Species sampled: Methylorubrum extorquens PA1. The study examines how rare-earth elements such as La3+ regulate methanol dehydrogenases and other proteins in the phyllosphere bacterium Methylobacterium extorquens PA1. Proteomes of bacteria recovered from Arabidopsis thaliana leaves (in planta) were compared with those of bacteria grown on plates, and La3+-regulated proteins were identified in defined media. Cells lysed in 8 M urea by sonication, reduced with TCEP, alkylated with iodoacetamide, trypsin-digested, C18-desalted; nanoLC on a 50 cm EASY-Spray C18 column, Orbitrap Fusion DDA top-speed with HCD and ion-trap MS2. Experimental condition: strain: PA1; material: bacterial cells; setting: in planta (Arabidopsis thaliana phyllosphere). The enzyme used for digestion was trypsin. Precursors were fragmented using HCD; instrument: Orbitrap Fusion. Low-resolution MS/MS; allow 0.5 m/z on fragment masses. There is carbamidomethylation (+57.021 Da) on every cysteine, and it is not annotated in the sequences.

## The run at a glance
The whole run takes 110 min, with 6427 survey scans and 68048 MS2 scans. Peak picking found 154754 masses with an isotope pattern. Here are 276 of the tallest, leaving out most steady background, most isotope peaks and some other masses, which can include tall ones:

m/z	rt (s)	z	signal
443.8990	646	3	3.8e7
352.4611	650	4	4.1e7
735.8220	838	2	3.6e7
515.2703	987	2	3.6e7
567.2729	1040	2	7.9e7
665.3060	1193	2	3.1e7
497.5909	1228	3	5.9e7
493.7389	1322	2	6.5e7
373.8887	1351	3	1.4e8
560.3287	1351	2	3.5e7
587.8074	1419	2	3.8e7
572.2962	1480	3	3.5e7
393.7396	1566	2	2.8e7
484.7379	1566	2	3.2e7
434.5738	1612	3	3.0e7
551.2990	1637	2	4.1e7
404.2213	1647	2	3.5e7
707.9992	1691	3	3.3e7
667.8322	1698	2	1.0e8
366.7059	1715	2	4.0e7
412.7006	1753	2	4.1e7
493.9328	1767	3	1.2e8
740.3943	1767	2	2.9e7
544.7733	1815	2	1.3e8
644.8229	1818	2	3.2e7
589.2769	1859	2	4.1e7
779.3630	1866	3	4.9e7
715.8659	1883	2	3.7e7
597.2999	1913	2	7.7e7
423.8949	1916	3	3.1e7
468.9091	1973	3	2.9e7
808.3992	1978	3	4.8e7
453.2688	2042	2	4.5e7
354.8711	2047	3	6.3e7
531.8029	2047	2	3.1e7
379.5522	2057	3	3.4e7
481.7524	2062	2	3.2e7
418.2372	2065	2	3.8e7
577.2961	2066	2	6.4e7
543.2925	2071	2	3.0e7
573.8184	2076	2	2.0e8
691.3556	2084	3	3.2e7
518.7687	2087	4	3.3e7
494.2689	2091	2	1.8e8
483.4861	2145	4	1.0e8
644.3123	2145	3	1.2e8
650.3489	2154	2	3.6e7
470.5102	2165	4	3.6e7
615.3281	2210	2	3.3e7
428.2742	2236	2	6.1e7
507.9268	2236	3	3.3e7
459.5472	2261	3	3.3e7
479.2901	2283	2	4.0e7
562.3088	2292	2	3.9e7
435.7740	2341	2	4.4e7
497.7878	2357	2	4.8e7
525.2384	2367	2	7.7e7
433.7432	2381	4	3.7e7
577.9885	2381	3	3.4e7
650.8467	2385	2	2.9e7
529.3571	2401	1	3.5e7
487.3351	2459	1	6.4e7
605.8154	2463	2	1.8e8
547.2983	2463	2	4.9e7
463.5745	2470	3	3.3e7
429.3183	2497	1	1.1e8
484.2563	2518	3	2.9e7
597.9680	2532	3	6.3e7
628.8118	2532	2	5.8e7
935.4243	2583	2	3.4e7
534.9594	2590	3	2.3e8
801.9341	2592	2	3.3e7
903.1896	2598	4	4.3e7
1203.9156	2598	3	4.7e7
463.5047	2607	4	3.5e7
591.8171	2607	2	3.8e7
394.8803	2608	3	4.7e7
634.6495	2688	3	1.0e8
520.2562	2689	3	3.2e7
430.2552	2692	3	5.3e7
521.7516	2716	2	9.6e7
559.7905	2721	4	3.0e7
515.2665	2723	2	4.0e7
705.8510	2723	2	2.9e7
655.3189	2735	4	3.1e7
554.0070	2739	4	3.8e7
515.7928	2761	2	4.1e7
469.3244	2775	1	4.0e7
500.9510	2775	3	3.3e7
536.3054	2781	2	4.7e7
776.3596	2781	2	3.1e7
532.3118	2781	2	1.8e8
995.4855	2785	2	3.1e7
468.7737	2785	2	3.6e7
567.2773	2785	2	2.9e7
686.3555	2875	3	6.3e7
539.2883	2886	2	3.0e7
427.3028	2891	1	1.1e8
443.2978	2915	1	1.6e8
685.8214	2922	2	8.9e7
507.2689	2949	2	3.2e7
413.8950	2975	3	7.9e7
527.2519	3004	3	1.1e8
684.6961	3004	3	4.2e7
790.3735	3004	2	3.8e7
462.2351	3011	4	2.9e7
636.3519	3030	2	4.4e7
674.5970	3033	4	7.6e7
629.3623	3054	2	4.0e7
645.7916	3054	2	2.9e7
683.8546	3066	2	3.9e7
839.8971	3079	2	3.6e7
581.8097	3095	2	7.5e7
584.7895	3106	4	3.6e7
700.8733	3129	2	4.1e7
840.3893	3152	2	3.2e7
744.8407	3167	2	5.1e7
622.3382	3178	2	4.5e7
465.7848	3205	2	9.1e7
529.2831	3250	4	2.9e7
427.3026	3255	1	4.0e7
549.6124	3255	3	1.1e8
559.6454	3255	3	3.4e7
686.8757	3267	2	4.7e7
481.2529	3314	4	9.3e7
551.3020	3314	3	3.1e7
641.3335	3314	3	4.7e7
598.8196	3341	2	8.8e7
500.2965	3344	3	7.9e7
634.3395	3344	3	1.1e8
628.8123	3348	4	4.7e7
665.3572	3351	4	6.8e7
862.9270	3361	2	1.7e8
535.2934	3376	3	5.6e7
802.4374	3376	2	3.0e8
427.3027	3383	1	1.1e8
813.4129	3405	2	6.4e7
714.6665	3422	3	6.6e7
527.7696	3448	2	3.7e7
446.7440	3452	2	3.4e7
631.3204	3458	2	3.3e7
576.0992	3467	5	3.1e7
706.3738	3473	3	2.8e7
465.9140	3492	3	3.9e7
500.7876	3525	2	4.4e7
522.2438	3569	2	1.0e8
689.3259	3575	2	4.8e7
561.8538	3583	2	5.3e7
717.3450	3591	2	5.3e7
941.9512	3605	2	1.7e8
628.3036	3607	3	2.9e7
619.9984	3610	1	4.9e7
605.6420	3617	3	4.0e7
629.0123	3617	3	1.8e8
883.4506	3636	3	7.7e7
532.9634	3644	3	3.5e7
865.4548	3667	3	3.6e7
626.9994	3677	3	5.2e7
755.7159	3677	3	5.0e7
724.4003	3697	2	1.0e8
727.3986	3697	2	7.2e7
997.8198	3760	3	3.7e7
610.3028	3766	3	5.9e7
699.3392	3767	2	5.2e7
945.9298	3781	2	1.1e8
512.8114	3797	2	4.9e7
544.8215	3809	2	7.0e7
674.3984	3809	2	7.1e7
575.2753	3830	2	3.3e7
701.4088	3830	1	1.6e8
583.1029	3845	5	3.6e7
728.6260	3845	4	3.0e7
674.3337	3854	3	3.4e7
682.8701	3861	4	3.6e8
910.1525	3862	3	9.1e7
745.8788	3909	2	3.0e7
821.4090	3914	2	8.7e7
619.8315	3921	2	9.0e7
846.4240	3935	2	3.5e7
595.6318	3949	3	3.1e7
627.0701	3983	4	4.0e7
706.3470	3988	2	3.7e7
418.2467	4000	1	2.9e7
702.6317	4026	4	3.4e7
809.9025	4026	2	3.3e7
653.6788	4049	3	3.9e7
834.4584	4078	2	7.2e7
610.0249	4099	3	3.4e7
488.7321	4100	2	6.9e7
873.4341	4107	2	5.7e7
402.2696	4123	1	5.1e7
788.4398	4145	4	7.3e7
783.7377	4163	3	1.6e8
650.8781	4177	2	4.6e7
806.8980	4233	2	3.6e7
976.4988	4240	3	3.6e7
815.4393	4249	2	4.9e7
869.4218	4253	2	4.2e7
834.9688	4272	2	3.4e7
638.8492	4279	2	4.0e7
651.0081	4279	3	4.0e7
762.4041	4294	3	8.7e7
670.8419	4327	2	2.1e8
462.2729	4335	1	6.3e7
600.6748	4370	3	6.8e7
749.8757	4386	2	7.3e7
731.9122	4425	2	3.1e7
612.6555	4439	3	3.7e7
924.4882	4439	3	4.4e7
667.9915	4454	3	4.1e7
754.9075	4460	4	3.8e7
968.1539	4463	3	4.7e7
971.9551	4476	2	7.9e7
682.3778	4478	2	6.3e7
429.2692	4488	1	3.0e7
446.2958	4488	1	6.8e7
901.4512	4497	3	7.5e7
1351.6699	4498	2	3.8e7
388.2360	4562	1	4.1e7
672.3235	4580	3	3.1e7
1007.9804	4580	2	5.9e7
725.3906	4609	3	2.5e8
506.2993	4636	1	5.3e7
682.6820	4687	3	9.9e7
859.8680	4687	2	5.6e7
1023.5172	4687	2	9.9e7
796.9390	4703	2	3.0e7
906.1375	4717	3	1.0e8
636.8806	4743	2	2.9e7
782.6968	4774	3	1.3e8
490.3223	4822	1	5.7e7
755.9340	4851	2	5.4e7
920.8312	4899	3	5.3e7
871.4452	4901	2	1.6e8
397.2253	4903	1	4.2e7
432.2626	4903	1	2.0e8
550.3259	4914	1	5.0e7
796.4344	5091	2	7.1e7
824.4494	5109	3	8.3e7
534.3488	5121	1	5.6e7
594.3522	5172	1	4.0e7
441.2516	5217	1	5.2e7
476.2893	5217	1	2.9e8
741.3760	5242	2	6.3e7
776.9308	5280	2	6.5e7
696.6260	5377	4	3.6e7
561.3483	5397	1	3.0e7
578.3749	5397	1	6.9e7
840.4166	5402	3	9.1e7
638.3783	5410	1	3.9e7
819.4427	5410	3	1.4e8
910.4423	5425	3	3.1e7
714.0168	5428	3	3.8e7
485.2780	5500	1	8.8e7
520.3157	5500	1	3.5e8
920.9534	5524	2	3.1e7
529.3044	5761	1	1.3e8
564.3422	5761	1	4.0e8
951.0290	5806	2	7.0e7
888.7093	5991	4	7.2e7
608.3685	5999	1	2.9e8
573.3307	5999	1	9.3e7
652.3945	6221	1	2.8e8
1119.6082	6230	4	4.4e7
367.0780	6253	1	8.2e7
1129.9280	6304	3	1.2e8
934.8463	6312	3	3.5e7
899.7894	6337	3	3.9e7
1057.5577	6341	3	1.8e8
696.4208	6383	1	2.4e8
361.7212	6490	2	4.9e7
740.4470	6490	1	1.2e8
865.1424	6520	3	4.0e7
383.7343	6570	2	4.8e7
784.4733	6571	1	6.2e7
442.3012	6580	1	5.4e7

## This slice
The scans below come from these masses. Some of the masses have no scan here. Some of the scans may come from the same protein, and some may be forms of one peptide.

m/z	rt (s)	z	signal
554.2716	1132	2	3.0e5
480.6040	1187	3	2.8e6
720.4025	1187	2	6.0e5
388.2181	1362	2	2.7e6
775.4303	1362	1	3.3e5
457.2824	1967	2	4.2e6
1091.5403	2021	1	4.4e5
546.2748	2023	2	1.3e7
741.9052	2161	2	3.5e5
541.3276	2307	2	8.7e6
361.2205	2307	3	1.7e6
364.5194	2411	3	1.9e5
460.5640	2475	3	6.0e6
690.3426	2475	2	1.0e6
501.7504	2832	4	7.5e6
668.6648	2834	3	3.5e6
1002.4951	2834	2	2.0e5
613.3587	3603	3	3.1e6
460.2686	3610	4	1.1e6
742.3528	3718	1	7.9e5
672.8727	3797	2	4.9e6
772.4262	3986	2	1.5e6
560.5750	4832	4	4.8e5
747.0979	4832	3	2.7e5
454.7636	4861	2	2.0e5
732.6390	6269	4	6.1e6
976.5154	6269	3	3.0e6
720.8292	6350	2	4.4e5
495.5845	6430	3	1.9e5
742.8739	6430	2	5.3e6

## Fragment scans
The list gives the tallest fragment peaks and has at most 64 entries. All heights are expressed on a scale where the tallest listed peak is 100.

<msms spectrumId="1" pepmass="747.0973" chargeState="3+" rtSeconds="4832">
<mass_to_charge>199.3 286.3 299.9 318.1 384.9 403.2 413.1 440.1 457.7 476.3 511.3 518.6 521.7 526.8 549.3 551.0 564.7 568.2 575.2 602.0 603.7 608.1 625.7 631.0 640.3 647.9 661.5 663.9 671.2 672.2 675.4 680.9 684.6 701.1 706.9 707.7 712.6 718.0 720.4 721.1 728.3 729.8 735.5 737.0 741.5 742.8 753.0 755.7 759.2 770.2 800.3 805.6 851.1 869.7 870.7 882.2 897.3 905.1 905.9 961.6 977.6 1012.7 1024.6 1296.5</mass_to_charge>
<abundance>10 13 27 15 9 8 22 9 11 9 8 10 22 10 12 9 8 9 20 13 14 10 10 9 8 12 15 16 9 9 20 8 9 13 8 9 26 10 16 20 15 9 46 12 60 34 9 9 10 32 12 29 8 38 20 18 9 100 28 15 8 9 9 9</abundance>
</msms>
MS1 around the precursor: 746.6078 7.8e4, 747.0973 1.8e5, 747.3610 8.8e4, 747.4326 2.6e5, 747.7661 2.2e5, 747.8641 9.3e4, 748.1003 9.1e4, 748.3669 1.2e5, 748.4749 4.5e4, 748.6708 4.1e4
Annotation:
- 720.4: y12^2
- 770.2: y13^2
- 805.6: y14^2
- 869.7: y15^2
- 905.1: y16^2
- 961.6: y17^2
- 675.4: y18^3
- 318.1: b3
- 800.3: b8
- 511.3: y4-H2O
- 413.1: b4-H2O
- 640.3: b18-H2O^3
- 403.2: a4
- 663.9: y11^2 or b13^2
Match: DTTLAQAVIVADKRLDLLQR, 99%
From: Phosphate-specific transport system accessory protein PhoU (Mchl_5184, B7KVL1, Methylorubrum extorquens)

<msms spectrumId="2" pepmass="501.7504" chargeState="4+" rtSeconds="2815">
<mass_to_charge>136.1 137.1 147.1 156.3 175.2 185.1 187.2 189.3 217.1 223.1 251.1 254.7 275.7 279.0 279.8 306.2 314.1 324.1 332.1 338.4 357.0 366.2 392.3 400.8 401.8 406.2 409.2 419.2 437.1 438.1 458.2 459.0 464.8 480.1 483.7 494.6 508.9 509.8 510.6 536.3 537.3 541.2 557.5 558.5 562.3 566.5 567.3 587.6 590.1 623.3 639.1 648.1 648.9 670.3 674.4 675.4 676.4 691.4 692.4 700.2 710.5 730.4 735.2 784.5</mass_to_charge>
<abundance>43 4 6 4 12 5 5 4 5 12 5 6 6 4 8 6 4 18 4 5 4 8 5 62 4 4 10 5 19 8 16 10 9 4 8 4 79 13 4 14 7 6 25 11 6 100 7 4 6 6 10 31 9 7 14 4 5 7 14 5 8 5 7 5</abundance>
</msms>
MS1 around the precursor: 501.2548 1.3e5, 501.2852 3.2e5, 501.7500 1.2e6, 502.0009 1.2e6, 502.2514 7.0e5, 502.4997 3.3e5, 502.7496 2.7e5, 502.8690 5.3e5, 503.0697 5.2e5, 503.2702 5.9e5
Annotation:
- 175.2: y1
- 400.8: y6^2
- 458.2: y7^2
- 508.9: y8^2
- 566.5: y9^2
- 648.1: y10^2
- 691.4: y11^2
- 784.5: y13^2
- 187.2: b2
- 324.1: b3
- 536.3: b5
- 623.3: b6
- 710.5: b7
- 557.5: y9-H2O^2
- 306.2: b3-H2O
- 419.2: b4-H2O
- 692.4: b7-H2O
- 409.2: a4
- 437.1: b4 or b8^2
- 639.1: y10-H2O^2 or y16-H2O^3
- 136.1: Imm-Y
- 537.3: b5 iso1
Match: ADHIVSSYDTDLENLRR, 99%
From: Phosphate-specific transport system accessory protein PhoU (Mchl_5184, B7KVL1, Methylorubrum extorquens)

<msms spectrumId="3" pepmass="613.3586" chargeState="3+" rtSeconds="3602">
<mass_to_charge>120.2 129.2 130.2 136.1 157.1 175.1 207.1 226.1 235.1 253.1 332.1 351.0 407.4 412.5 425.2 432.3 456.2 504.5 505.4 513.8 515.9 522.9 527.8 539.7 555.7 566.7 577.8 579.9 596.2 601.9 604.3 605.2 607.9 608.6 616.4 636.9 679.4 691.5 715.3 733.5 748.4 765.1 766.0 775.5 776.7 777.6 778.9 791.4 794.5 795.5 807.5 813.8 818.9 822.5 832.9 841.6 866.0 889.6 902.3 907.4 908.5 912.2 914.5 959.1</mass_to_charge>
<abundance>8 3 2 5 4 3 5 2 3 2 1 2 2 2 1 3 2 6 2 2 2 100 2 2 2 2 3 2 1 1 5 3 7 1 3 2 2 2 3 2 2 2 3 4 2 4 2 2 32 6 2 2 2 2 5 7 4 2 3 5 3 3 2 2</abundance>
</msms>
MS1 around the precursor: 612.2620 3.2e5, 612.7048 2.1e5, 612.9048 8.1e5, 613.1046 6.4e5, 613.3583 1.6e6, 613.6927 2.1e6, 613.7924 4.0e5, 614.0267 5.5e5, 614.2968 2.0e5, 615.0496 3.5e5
Annotation:
- 175.1: y1
- 432.3: y4
- 775.5: y7
- 522.9: y9^2
- 841.6: y15^2
- 794.5: b7
- 907.4: b8
- 157.1: y1-H2O
- 129.2: a1
- 795.5: b7 iso1
- 908.5: b8 iso1
Match: RQPLAIDLRETISGIR, 99%
From: Phosphate-specific transport system accessory protein PhoU (Mchl_5184, B7KVL1, Methylorubrum extorquens)

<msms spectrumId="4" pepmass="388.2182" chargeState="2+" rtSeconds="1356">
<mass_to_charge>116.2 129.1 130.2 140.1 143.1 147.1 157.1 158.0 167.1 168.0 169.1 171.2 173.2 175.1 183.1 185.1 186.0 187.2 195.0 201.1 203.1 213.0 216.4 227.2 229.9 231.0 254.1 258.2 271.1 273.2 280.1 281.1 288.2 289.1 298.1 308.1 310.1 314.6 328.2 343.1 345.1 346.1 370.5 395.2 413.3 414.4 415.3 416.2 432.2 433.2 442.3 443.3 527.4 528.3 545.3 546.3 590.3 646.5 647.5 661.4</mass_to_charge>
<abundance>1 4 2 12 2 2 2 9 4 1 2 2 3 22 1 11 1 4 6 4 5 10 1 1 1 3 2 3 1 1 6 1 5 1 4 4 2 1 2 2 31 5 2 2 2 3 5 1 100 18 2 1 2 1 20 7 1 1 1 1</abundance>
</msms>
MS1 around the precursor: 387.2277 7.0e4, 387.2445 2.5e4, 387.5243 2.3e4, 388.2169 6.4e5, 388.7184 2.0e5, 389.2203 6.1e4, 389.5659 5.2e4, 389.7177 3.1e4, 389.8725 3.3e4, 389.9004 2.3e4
Annotation:
- 175.1: y1
- 288.2: y2
- 345.1: y3
- 432.2: y4
- 545.3: y5
- 231.0: b2
- 157.1: y1-H2O
- 158.0: y1-NH3
- 213.0: b2-H2O
- 203.1: a2
- 433.2: y4 iso1
- 546.3: y5 iso1
Match: ETISGIR, 98%
From: Phosphate-specific transport system accessory protein PhoU (Mchl_5184, B7KVL1, Methylorubrum extorquens)

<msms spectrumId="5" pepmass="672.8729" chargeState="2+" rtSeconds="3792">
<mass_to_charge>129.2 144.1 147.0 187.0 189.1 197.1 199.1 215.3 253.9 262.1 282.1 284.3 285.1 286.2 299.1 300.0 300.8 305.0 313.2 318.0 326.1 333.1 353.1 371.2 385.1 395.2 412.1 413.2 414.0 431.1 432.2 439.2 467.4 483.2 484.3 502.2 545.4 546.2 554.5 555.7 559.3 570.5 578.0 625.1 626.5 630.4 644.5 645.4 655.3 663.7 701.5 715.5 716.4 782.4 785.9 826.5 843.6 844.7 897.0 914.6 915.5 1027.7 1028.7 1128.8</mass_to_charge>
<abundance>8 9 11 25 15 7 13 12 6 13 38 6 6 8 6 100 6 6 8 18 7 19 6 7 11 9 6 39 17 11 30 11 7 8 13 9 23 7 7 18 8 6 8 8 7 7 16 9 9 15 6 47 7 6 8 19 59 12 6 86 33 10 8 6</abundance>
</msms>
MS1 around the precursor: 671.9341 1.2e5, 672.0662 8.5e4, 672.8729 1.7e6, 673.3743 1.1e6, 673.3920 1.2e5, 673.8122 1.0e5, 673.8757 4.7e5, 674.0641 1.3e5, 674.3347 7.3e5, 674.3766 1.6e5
Annotation:
- 147.0: y1
- 262.1: y2
- 333.1: y3
- 432.2: y4
- 545.4: y5
- 644.5: y6
- 715.5: y7
- 843.6: y8
- 914.6: y9
- 1027.7: y10
- 1128.8: y11
- 318.0: b3
- 431.1: b4
- 502.2: b5
- 630.4: b6
- 701.5: b7
- 129.2: y1-H2O
- 626.5: y6-H2O
- 826.5: y8-NH3
- 199.1: b2-H2O
- 300.0: b3-H2O
- 413.2: b4-H2O
- 484.3: b5-H2O
- 782.4: b8-H2O
- 189.1: a2
- 663.7: p-H2O^2
- 546.2: y5 iso1
- 716.4: y7 iso1
- 844.7: y8 iso1
- 915.5: y9 iso1
- 1028.7: y10 iso1
Match: DTTLAQAVIVADK, 99%
From: Phosphate-specific transport system accessory protein PhoU (Mchl_5184, B7KVL1, Methylorubrum extorquens)

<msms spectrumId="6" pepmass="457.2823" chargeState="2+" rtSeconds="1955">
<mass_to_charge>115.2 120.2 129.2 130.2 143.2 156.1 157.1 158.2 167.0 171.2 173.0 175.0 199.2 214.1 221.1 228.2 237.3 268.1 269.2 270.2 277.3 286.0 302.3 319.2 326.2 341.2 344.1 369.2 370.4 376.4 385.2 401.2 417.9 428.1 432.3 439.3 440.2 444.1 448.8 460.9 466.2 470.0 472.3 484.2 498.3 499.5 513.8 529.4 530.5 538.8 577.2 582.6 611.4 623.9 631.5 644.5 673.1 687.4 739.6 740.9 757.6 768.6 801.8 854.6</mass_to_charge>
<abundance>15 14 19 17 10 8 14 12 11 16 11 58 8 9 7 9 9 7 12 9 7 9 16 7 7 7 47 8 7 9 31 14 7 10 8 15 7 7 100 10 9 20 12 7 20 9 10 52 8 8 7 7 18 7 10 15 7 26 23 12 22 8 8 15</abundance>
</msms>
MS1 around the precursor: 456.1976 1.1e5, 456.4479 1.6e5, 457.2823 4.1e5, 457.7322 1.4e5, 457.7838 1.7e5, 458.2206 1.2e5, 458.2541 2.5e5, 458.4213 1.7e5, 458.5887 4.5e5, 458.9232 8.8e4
Annotation:
- 175.0: y1
- 529.4: y4
- 644.5: y5
- 757.6: y6
- 385.2: b3
- 498.3: b4
- 611.4: b5
- 739.6: b6
- 157.1: y1-H2O
- 129.2: a1
- 499.5: b4 iso1
- 530.5: y4 iso1
Match: RLDLLQR, 90%
From: Phosphate-specific transport system accessory protein PhoU (Mchl_5184, B7KVL1, Methylorubrum extorquens)

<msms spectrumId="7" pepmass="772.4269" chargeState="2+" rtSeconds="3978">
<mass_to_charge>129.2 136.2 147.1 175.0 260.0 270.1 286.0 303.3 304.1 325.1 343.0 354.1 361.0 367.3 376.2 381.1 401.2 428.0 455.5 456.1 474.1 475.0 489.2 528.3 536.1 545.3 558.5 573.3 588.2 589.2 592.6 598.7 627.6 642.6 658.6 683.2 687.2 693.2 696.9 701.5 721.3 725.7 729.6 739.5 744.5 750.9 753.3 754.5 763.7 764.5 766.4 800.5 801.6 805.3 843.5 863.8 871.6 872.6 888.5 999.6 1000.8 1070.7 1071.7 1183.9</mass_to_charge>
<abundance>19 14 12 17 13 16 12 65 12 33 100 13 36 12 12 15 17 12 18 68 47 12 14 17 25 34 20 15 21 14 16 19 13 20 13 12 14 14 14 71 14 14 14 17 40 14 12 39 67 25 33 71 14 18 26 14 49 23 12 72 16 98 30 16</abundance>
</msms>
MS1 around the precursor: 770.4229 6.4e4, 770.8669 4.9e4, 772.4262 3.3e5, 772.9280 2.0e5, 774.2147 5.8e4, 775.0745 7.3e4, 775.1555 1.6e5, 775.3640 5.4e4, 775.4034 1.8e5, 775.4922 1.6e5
Annotation:
- 175.0: y1
- 303.3: y2
- 489.2: y4
- 588.2: y5
- 701.5: y6
- 800.5: y7
- 871.6: y8
- 999.6: y9
- 1070.7: y10
- 536.1: y10^2
- 1183.9: y11
- 592.6: y11^2
- 260.0: b2
- 361.0: b3
- 474.1: b4
- 545.3: b5
- 744.5: b7
- 843.5: b8
- 456.1: b4-H2O
- 401.2: y3-NH3 or y7^2
- 763.7: p-H2O^2
- 475.0: b4 iso1
- 801.6: y7 iso1
- 872.6: y8 iso1
- 1000.8: y9 iso1
- 1071.7: y10 iso1
Match: [Carbamyl]-DTTLAQAVIVADKR, 90%
From: Phosphate-specific transport system accessory protein PhoU (Mchl_5184, B7KVL1, Methylorubrum extorquens)

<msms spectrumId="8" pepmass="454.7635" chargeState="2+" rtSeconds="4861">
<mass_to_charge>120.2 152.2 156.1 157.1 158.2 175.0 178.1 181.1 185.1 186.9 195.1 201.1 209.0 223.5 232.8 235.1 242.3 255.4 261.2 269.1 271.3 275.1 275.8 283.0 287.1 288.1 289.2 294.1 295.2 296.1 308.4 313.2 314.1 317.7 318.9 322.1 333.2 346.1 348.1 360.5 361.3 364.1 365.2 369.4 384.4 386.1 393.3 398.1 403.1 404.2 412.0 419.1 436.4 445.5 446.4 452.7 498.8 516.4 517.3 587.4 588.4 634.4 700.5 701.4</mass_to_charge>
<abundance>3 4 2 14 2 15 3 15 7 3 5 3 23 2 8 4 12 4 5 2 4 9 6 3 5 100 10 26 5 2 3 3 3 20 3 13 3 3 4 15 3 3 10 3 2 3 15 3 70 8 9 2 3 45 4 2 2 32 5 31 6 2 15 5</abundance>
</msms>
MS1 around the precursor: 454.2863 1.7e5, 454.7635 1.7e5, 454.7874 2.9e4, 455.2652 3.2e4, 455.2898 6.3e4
Annotation:
- 175.0: y1
- 288.1: y2
- 403.1: y3
- 516.4: y4
- 587.4: y5
- 700.5: y6
- 209.0: b2
- 322.1: b3
- 393.3: b4
- 157.1: y1-H2O
- 386.1: y3-NH3
- 181.1: a2
- 294.1: a3
- 365.2: a4
- 445.5: p-H2O^2
- 404.2: y3 iso1
- 517.3: y4 iso1
- 588.4: y5 iso1
- 701.4: y6 iso1
Match: [Gln->pyro-Glu]-QPLAIDLR, 99%
From: Phosphate-specific transport system accessory protein PhoU (Mchl_5184, B7KVL1, Methylorubrum extorquens)

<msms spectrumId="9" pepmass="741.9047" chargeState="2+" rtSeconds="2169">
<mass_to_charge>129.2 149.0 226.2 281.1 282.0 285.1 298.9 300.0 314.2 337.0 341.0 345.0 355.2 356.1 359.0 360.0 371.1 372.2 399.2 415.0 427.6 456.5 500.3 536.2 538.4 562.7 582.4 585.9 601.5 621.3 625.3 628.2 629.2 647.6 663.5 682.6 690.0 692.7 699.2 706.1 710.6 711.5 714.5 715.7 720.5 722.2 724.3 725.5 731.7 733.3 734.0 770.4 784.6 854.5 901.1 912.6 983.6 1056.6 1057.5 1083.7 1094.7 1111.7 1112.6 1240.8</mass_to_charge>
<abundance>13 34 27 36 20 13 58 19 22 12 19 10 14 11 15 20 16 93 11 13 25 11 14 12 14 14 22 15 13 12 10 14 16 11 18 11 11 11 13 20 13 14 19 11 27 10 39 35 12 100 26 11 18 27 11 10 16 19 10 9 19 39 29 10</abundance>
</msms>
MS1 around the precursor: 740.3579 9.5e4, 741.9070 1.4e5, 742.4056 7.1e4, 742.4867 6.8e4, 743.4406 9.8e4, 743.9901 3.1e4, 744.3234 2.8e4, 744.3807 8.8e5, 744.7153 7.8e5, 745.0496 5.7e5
Annotation: none made
Match: not identified

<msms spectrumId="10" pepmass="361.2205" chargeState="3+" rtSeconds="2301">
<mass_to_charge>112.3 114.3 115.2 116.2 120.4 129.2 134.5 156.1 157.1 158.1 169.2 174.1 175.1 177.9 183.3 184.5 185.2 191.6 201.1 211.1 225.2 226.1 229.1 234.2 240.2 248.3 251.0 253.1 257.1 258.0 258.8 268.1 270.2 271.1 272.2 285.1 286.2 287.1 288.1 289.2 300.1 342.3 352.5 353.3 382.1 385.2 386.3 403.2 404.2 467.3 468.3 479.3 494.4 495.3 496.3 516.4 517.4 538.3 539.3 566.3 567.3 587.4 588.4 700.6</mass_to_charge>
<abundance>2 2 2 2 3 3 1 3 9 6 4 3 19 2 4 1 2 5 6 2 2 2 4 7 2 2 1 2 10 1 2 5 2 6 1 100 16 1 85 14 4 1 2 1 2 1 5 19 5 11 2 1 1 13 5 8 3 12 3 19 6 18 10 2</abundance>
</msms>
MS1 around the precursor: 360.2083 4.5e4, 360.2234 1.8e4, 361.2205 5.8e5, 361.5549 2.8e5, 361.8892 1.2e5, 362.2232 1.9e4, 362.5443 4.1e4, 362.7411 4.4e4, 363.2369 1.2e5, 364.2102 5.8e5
Relative to scan 8, this peptide measures about 173.13 Da heavier. Recurring here: scan 8's y1, y2, y3, y4 and y5. Shifted by that mass: scan 8's b3 to 495.3 (b4 here), b4 to 566.3 (b5 here).
Annotation:
- 175.1: y1
- 288.1: y2
- 403.2: y3
- 516.4: y4
- 587.4: y5
- 285.1: b2
- 191.6: b3^2
- 495.3: b4
- 566.3: b5
- 157.1: y1-H2O
- 257.1: a2
- 404.2: y3 iso1
- 496.3: b4 iso1
- 517.4: y4 iso1
- 567.3: b5 iso1
Match: RQPLAIDLR, 99%
From: Phosphate-specific transport system accessory protein PhoU (Mchl_5184, B7KVL1, Methylorubrum extorquens)

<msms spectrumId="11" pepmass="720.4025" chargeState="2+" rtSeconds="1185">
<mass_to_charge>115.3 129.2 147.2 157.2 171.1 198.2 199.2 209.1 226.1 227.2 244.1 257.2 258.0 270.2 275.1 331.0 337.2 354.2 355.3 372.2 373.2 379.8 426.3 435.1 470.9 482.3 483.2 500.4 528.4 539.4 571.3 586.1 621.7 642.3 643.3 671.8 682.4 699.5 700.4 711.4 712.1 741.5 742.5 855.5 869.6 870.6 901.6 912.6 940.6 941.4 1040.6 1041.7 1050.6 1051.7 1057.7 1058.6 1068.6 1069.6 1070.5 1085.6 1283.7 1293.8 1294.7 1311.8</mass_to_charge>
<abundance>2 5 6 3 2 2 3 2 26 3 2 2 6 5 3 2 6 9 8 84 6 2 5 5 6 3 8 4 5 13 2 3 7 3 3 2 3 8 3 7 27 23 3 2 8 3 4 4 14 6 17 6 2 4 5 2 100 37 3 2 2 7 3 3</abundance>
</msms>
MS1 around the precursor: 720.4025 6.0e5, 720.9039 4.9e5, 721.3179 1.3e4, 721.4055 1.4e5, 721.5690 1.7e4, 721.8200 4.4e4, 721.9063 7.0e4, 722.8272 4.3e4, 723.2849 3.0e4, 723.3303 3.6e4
Annotation:
- 147.2: y1
- 275.1: y2
- 372.2: y3
- 500.4: y4
- 571.3: y5
- 699.5: y6
- 901.6: y8
- 1085.6: y10
- 1283.7: y12
- 426.3: b4
- 539.4: b5
- 741.5: b7
- 869.6: b8
- 940.6: b9
- 1068.6: b10
- 1293.8: b12
- 257.2: y2-H2O
- 354.2: y3-H2O
- 482.3: y4-H2O
- 483.2: y4-NH3
- 682.4: y6-NH3
- 337.2: b3-H2O
- 1050.6: b10-H2O
- 912.6: a9
- 1040.6: a10
- 711.4: p-H2O^2
- 373.2: y3 iso1
- 700.4: y6 iso1
- 742.5: b7 iso1
- 870.6: b8 iso1
- 941.4: b9 iso1
- 1069.6: b10 iso1
- 1294.7: b12 iso1
Match: RVVAISDQAQPQK, 99%
From: Phosphate-specific transport system accessory protein PhoU (Mchl_5184, B7KVL1, Methylorubrum extorquens)

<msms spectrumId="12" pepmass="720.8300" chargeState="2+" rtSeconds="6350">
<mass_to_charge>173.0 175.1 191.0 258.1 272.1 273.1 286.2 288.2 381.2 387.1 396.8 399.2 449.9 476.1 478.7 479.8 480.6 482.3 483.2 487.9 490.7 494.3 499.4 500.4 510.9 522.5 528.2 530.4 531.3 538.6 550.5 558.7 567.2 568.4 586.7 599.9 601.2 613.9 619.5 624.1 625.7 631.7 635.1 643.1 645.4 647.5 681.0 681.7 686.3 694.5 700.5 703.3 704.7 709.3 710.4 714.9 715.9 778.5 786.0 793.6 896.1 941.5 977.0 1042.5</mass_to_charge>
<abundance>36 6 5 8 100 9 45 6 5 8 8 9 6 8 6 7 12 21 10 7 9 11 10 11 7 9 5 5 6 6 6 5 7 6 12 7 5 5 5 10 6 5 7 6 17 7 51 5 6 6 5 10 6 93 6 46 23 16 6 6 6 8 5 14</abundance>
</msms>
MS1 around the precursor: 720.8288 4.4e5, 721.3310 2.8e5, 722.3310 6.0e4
Annotation:
- 175.1: y1
- 272.1: y2
- 387.1: y3
- 647.5: y5
- 778.5: y6
- 941.5: y7
- 1042.5: y8
- 173.0: b1
- 286.2: b2
- 399.2: b3
- 500.4: b4
- 499.4: y4-NH3
- 381.2: b3-H2O
- 482.3: b4-H2O
- 645.4: b5-H2O
- 258.1: a2
Match: [Carbamyl]-ELLTYMMEDPR, 90%
From: Phosphate-specific transport system accessory protein PhoU (Mchl_5184, B7KVL1, Methylorubrum extorquens)

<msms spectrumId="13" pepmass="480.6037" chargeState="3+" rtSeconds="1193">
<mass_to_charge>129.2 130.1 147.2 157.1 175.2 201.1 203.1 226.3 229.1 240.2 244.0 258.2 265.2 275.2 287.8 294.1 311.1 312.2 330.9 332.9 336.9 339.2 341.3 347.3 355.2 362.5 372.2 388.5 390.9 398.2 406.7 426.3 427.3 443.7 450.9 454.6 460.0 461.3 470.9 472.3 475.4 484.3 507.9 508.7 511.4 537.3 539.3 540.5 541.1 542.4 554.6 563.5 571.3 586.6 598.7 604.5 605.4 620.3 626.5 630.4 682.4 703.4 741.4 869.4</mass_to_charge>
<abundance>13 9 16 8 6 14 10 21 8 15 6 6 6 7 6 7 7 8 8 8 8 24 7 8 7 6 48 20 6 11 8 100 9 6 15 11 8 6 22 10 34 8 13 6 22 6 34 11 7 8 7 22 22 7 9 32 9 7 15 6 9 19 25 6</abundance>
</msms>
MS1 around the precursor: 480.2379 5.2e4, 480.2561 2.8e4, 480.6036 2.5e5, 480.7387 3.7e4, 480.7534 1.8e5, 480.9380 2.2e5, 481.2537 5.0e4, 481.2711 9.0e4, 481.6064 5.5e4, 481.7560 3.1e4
The same neutral mass as scan 11, in a different charge state and at about the same time. Shared peaks include scan 11's b4, b5, b7, b8, y1, y2, y3 and y5.
Annotation:
- 147.2: y1
- 275.2: y2
- 372.2: y3
- 571.3: y5
- 507.9: y9^2
- 426.3: b4
- 539.3: b5
- 626.5: b6
- 741.4: b7
- 869.4: b8
- 470.9: b9^2
- 258.2: y2-NH3
- 511.4: a5
- 427.3: b4 iso1
- 540.5: b5 iso1
Match: RVVAISDQAQPQK, 99%
From: Phosphate-specific transport system accessory protein PhoU (Mchl_5184, B7KVL1, Methylorubrum extorquens)

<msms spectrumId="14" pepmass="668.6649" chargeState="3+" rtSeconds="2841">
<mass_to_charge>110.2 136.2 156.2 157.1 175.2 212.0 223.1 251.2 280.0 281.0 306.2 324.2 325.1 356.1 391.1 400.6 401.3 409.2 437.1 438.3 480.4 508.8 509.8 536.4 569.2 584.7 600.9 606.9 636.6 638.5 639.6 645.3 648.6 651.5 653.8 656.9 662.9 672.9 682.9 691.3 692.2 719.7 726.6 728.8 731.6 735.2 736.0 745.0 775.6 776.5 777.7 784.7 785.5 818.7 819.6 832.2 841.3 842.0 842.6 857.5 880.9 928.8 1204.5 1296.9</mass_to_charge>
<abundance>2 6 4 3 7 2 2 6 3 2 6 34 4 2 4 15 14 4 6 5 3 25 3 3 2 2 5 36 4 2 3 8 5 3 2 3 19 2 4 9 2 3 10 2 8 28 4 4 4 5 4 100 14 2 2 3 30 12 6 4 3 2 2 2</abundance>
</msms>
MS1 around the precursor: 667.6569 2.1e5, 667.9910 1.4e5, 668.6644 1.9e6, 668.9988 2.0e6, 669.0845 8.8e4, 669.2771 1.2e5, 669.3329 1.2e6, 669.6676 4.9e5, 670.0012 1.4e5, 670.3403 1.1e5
Same neutral mass as scan 2, in a different charge state and at about the same time. Shared peaks include scan 2's b3, y1, y6^2, y8^2, y11^2 and y13^2.
Annotation:
- 175.2: y1
- 400.6: y6^2
- 508.8: y8^2
- 691.3: y11^2
- 735.2: y12^2
- 784.7: y13^2
- 841.3: y14^2
- 606.9: y15^3
- 324.2: b3
- 1204.5: b11
- 306.2: b3-H2O
- 662.9: p-H2O^3
- 110.2: Imm-H
- 136.2: Imm-Y
Match: ADHIVSSYDTDLENLRR, 99%
From: Phosphate-specific transport system accessory protein PhoU (Mchl_5184, B7KVL1, Methylorubrum extorquens)

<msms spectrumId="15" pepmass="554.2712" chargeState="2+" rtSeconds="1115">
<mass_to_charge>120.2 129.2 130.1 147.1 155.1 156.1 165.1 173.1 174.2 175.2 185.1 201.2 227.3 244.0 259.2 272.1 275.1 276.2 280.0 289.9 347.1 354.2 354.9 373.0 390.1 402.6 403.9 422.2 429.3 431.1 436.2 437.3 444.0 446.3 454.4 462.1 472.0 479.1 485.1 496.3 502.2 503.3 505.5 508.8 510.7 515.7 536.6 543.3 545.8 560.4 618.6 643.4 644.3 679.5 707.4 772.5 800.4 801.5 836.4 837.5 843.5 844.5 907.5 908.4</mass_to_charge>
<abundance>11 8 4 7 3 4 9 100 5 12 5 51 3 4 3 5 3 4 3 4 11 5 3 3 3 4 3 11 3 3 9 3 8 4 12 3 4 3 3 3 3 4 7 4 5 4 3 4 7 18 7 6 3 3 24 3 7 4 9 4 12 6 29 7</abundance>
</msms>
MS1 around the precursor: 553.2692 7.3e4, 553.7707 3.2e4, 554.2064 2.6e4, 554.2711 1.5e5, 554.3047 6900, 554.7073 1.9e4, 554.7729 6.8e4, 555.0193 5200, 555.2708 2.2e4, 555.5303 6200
Annotation:
- 147.1: y1
- 276.2: y2
- 347.1: y3
- 446.3: y4
- 503.3: y5
- 560.4: y6
- 707.4: y7
- 836.4: y8
- 907.5: y9
- 454.4: y9^2
- 201.2: b2
- 272.1: b3
- 129.2: y1-H2O
- 259.2: y2-NH3
- 429.3: y4-NH3
- 543.3: y6-NH3
- 173.1: a2
- 837.5: y8 iso1
- 908.4: y9 iso1
Match: SIAEM[Oxidation]GGVAEK, 99%
From: Phosphate-specific transport system accessory protein PhoU (Mchl_5184, B7KVL1, Methylorubrum extorquens)

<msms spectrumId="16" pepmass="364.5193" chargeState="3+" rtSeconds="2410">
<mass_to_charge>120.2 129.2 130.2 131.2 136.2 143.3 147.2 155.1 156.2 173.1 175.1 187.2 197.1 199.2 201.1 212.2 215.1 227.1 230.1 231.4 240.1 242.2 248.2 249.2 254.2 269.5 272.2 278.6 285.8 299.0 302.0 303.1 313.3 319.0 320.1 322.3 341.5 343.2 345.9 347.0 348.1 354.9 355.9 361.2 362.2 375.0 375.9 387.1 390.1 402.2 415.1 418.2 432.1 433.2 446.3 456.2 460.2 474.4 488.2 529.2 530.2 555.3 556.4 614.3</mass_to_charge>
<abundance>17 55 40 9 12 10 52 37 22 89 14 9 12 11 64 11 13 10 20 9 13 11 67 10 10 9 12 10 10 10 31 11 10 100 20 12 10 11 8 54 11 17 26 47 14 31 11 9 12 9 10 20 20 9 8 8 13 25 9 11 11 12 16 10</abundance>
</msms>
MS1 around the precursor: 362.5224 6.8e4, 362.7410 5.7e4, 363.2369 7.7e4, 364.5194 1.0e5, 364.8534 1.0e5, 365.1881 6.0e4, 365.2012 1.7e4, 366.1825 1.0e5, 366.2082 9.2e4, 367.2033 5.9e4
Compared with scan 15, the neutral mass is about 15.99 Da lighter. Recurring here: scan 15's b2, b3, y1 and y3.
Annotation:
- 147.2: y1
- 347.0: y3
- 201.1: b2
- 272.2: b3
- 173.1: a2
- 446.3: y4 or y9^2
Match: SIAEMGGVAEK, 85%; anything else, 15%
From: Phosphate-specific transport system accessory protein PhoU (Mchl_5184, B7KVL1, Methylorubrum extorquens)

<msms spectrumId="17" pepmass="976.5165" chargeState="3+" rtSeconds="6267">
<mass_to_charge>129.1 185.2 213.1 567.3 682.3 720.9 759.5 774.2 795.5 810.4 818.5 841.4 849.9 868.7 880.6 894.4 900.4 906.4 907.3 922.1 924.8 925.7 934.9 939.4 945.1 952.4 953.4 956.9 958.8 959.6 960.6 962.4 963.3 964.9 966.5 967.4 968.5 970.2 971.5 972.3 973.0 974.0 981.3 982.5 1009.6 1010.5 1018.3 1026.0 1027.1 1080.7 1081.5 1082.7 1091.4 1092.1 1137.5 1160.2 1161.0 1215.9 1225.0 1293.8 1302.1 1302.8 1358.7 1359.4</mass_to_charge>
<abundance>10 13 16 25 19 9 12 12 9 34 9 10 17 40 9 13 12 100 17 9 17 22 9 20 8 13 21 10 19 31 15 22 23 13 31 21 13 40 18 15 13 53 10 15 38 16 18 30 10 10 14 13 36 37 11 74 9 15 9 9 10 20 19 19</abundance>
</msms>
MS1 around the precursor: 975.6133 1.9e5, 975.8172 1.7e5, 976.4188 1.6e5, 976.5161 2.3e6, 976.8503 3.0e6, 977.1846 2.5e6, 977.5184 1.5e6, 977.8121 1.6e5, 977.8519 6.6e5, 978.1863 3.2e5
Annotation:
- 567.3: y5
- 682.3: y6
- 795.5: y7
- 894.4: y8
- 1009.6: y9
- 1137.5: y10
- 818.5: y14^2
- 924.8: y16^2
- 982.5: y17^2
- 1026.0: y18^2
- 1091.4: y19^2
- 1302.1: y23^2
- 213.1: b2
- 185.2: a2
- 1010.5: y9 iso1
Match: IVLGVQHMSDLVQEQLKDVLDAYASR, 99%
From: Phosphate-specific transport system accessory protein PhoU (Mchl_5184, B7KVL1, Methylorubrum extorquens)

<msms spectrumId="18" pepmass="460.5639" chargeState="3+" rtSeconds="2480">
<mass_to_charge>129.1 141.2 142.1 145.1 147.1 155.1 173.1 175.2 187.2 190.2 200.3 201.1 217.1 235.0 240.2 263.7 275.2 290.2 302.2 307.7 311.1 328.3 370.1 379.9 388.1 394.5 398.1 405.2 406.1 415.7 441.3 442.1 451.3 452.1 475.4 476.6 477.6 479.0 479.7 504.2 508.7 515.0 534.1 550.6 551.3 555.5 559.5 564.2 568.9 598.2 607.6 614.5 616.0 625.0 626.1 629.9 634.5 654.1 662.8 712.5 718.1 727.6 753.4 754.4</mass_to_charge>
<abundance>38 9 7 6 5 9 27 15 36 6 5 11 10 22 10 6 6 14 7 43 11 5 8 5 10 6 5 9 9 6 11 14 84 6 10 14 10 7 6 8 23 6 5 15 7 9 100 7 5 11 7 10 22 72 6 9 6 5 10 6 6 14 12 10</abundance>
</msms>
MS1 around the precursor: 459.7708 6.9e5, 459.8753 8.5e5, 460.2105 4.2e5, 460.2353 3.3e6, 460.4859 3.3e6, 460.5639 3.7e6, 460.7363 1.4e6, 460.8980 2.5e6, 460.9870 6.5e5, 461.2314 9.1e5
Annotation:
- 175.2: y1
- 614.5: y5
- 307.7: y5^2
- 415.7: y7^2
- 451.3: y8^2
- 559.5: y10^2
- 625.0: y11^2
Match: MMTDATDALVRR, 99%
From: Phosphate-specific transport system accessory protein PhoU (Mchl_5184, B7KVL1, Methylorubrum extorquens)

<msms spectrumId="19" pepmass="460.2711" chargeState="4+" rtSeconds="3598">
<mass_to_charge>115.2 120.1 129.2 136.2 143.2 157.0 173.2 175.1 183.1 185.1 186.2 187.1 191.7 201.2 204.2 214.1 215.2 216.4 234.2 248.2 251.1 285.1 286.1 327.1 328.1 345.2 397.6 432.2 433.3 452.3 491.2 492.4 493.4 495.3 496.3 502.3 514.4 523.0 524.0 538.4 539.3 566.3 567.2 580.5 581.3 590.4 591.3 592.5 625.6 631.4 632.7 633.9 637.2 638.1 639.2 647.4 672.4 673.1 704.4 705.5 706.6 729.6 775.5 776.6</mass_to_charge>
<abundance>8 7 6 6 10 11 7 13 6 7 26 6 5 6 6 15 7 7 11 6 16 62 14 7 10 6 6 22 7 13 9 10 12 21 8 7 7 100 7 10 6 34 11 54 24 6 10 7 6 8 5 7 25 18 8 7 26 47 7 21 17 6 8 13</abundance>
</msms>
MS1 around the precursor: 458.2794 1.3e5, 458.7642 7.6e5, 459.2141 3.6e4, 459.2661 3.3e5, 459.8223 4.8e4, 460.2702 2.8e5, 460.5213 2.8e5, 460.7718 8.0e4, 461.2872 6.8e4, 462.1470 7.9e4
Same neutral mass as scan 3, in a different charge state and at about the same time. Recurring here: that scan's y1, y4, y7 and y9^2.
Annotation:
- 175.1: y1
- 345.2: y3
- 173.2: y3^2
- 432.2: y4
- 775.5: y7
- 523.0: y9^2
- 580.5: y10^2
- 637.2: y11^2
- 672.4: y12^2
- 285.1: b2
- 143.2: b2^2
- 191.7: b3^2
- 495.3: b4
- 248.2: b4^2
- 566.3: b5
- 647.4: b11^2
- 538.4: a5
- 433.3: y4 iso1
- 496.3: b4 iso1
- 567.2: b5 iso1
Match: RQPLAIDLRETISGIR, 99%
From: Phosphate-specific transport system accessory protein PhoU (Mchl_5184, B7KVL1, Methylorubrum extorquens)

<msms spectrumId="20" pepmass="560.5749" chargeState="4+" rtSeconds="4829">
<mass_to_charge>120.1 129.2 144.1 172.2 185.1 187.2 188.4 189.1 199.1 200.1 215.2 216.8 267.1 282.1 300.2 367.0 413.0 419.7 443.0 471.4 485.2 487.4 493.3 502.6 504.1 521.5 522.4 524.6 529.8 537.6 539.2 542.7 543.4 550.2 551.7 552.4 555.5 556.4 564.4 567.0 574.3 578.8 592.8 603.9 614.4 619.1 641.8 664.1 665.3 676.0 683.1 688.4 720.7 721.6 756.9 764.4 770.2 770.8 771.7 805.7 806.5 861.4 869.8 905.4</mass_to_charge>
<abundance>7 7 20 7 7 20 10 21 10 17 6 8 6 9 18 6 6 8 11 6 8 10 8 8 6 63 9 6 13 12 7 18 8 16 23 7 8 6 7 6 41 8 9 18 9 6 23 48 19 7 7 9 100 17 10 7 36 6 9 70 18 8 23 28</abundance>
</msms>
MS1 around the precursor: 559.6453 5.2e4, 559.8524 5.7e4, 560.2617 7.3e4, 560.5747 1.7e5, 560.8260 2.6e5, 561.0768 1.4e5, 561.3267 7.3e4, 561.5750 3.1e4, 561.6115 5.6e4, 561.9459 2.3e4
The same neutral mass as scan 1, at another charge and at about the same time. Shared peaks include that scan's y12^2, y13^2, y14^2, y15^2 and y16^2.
Annotation:
- 521.5: y8^2
- 578.8: y9^2
- 614.4: y10^2
- 720.7: y12^2
- 770.2: y13^2
- 805.7: y14^2
- 537.6: y14^3
- 869.8: y15^2
- 905.4: y16^2
- 603.9: y16^3
- 542.7: b11^2
- 199.1: b2-H2O
- 300.2: b3-H2O
- 189.1: a2
- 664.1: y11^2 or b13^2
Match: DTTLAQAVIVADKRLDLLQR, 99%
From: Phosphate-specific transport system accessory protein PhoU (Mchl_5184, B7KVL1, Methylorubrum extorquens)

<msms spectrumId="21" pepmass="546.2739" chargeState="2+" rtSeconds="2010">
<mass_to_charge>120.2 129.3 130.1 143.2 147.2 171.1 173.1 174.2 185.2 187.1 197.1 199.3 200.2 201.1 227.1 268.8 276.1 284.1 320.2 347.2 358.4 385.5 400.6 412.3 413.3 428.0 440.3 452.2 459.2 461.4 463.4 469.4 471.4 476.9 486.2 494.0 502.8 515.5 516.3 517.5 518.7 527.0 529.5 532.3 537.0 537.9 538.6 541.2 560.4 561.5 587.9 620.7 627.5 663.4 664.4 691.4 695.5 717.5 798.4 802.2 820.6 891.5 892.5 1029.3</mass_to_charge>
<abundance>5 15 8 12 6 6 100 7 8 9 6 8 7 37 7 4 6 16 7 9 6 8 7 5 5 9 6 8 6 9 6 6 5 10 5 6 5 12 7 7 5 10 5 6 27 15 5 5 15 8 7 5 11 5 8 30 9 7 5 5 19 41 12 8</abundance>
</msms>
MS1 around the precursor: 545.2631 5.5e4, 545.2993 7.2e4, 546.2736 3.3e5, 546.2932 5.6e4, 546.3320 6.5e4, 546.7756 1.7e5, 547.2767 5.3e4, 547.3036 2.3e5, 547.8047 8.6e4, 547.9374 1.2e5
The same neutral mass as scan 16, at another charge, but 7 min earlier. Shared peaks include that scan's b2, y1 and y3.
Annotation:
- 147.2: y1
- 276.1: y2
- 347.2: y3
- 560.4: y6
- 691.4: y7
- 820.6: y8
- 891.5: y9
- 502.8: y10^2
- 201.1: b2
- 532.3: b5
- 798.4: b9-H2O
- 173.1: a2
- 561.5: y6 iso1
- 892.5: y9 iso1
Match: SIAEMGGVAEK, 99%
From: Phosphate-specific transport system accessory protein PhoU (Mchl_5184, B7KVL1, Methylorubrum extorquens)

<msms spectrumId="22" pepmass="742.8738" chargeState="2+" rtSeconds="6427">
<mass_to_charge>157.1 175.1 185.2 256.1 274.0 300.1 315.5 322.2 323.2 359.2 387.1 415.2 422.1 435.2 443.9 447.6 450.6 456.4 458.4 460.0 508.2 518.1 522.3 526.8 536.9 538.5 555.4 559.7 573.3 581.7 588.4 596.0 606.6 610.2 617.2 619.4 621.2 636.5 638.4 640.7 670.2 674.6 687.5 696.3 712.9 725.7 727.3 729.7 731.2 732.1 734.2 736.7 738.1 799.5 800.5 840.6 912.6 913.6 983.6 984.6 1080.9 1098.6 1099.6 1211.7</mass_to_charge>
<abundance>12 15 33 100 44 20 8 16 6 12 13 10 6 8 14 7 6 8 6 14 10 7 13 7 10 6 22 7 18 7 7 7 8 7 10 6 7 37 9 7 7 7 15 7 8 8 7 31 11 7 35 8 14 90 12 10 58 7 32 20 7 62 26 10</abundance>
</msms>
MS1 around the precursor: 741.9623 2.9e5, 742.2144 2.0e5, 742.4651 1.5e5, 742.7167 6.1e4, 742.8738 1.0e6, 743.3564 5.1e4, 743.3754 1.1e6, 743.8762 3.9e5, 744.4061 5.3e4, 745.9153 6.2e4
Annotation:
- 322.2: y2
- 435.2: y3
- 522.3: y4
- 636.5: y5
- 799.5: y6
- 912.6: y7
- 983.6: y8
- 1098.6: y9
- 1211.7: y10
- 606.6: y10^2
- 274.0: b3
- 387.1: b4
- 573.3: b6
- 157.1: y1-H2O
- 619.4: y5-NH3
- 185.2: b2-H2O
- 256.1: b3-H2O
- 555.4: b6-H2O
- 359.2: a4
- 175.1: y1 or a2
- 734.2: p-H2O^2
- 800.5: y6 iso1
- 913.6: y7 iso1
- 984.6: y8 iso1
- 1099.6: y9 iso1
Match: DSAIDALYNSLFR, 99%
From: Phosphate-specific transport system accessory protein PhoU (Mchl_5184, B7KVL1, Methylorubrum extorquens)

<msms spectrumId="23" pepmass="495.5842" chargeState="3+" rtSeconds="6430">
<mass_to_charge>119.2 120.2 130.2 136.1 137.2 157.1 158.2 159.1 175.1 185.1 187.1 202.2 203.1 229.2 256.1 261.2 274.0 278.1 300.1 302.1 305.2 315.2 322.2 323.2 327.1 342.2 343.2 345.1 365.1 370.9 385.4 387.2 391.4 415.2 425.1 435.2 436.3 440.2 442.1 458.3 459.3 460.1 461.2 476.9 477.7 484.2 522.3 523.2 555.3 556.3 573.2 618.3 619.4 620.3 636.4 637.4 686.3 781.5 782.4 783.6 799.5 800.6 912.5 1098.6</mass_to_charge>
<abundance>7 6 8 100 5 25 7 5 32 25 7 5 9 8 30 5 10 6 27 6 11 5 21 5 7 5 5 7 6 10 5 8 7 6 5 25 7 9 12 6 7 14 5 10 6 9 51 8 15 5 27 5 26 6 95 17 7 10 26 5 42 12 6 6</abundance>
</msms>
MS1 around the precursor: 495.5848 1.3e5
The same neutral mass as scan 22, in a different charge state and at about the same time. Shared peaks include that scan's b6, y2, y3, y4, y5, y6, y7 and y9.
Annotation:
- 175.1: y1
- 322.2: y2
- 435.2: y3
- 522.3: y4
- 636.4: y5
- 799.5: y6
- 912.5: y7
- 1098.6: y9
- 203.1: b2
- 274.0: b3
- 387.2: b4
- 573.2: b6
- 686.3: b7
- 425.1: b8^2
- 157.1: y1-H2O
- 305.2: y2-NH3
- 618.3: y5-H2O
- 619.4: y5-NH3
- 256.1: b3-H2O
- 484.2: b5-H2O
- 278.1: b6-H2O^2
- 136.1: Imm-Y
- 436.3: y3 iso1
- 523.2: y4 iso1
- 620.3: y5-NH3 iso1
- 637.4: y5 iso1
- 800.6: y6 iso1
Match: DSAIDALYNSLFR, 99%
From: Phosphate-specific transport system accessory protein PhoU (Mchl_5184, B7KVL1, Methylorubrum extorquens)

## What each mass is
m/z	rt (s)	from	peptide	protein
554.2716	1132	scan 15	SIAEM[Oxidation]GGVAEK	Phosphate-specific transport system accessory protein PhoU (B7KVL1)
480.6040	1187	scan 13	RVVAISDQAQPQK	Phosphate-specific transport system accessory protein PhoU (B7KVL1)
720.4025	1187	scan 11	RVVAISDQAQPQK	Phosphate-specific transport system accessory protein PhoU (B7KVL1)
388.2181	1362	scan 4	ETISGIR	Phosphate-specific transport system accessory protein PhoU (B7KVL1)
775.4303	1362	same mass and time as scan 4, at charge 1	ETISGIR	Phosphate-specific transport system accessory protein PhoU (B7KVL1)
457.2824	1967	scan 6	RLDLLQR	Phosphate-specific transport system accessory protein PhoU (B7KVL1)
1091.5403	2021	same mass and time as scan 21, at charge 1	SIAEMGGVAEK	Phosphate-specific transport system accessory protein PhoU (B7KVL1)
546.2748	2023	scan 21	SIAEMGGVAEK	Phosphate-specific transport system accessory protein PhoU (B7KVL1)
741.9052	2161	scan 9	unknown	-
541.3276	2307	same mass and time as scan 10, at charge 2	RQPLAIDLR	Phosphate-specific transport system accessory protein PhoU (B7KVL1)
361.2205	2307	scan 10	RQPLAIDLR	Phosphate-specific transport system accessory protein PhoU (B7KVL1)
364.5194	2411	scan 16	SIAEMGGVAEK	Phosphate-specific transport system accessory protein PhoU (B7KVL1)
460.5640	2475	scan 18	MMTDATDALVRR	Phosphate-specific transport system accessory protein PhoU (B7KVL1)
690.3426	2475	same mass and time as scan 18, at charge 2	MMTDATDALVRR	Phosphate-specific transport system accessory protein PhoU (B7KVL1)
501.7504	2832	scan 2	ADHIVSSYDTDLENLRR	Phosphate-specific transport system accessory protein PhoU (B7KVL1)
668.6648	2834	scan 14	ADHIVSSYDTDLENLRR	Phosphate-specific transport system accessory protein PhoU (B7KVL1)
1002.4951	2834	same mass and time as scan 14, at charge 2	ADHIVSSYDTDLENLRR	Phosphate-specific transport system accessory protein PhoU (B7KVL1)
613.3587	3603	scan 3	RQPLAIDLRETISGIR	Phosphate-specific transport system accessory protein PhoU (B7KVL1)
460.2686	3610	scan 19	RQPLAIDLRETISGIR	Phosphate-specific transport system accessory protein PhoU (B7KVL1)
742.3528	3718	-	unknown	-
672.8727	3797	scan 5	DTTLAQAVIVADK	Phosphate-specific transport system accessory protein PhoU (B7KVL1)
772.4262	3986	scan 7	[Carbamyl]-DTTLAQAVIVADKR	Phosphate-specific transport system accessory protein PhoU (B7KVL1)
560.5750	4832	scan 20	DTTLAQAVIVADKRLDLLQR	Phosphate-specific transport system accessory protein PhoU (B7KVL1)
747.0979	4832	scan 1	DTTLAQAVIVADKRLDLLQR	Phosphate-specific transport system accessory protein PhoU (B7KVL1)
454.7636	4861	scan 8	[Gln->pyro-Glu]-QPLAIDLR	Phosphate-specific transport system accessory protein PhoU (B7KVL1)
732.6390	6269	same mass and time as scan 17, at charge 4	IVLGVQHMSDLVQEQLKDVLDAYASR	Phosphate-specific transport system accessory protein PhoU (B7KVL1)
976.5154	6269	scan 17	IVLGVQHMSDLVQEQLKDVLDAYASR	Phosphate-specific transport system accessory protein PhoU (B7KVL1)
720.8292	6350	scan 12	[Carbamyl]-ELLTYMMEDPR	Phosphate-specific transport system accessory protein PhoU (B7KVL1)
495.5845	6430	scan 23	DSAIDALYNSLFR	Phosphate-specific transport system accessory protein PhoU (B7KVL1)
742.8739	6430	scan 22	DSAIDALYNSLFR	Phosphate-specific transport system accessory protein PhoU (B7KVL1)

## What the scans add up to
- Scans 1, 2, 3, 4, 5, 6, 7, 8, 10, 11, 12, 13, 14, 15, 16, 17, 18, 19, 20, 21, 22 and 23: 15 peptides of Phosphate-specific transport system accessory protein PhoU (Mchl_5184, B7KVL1, Methylorubrum extorquens). These scans cover residues 2-61, 74-89, 107-145 and 157-180 of its 237 residues.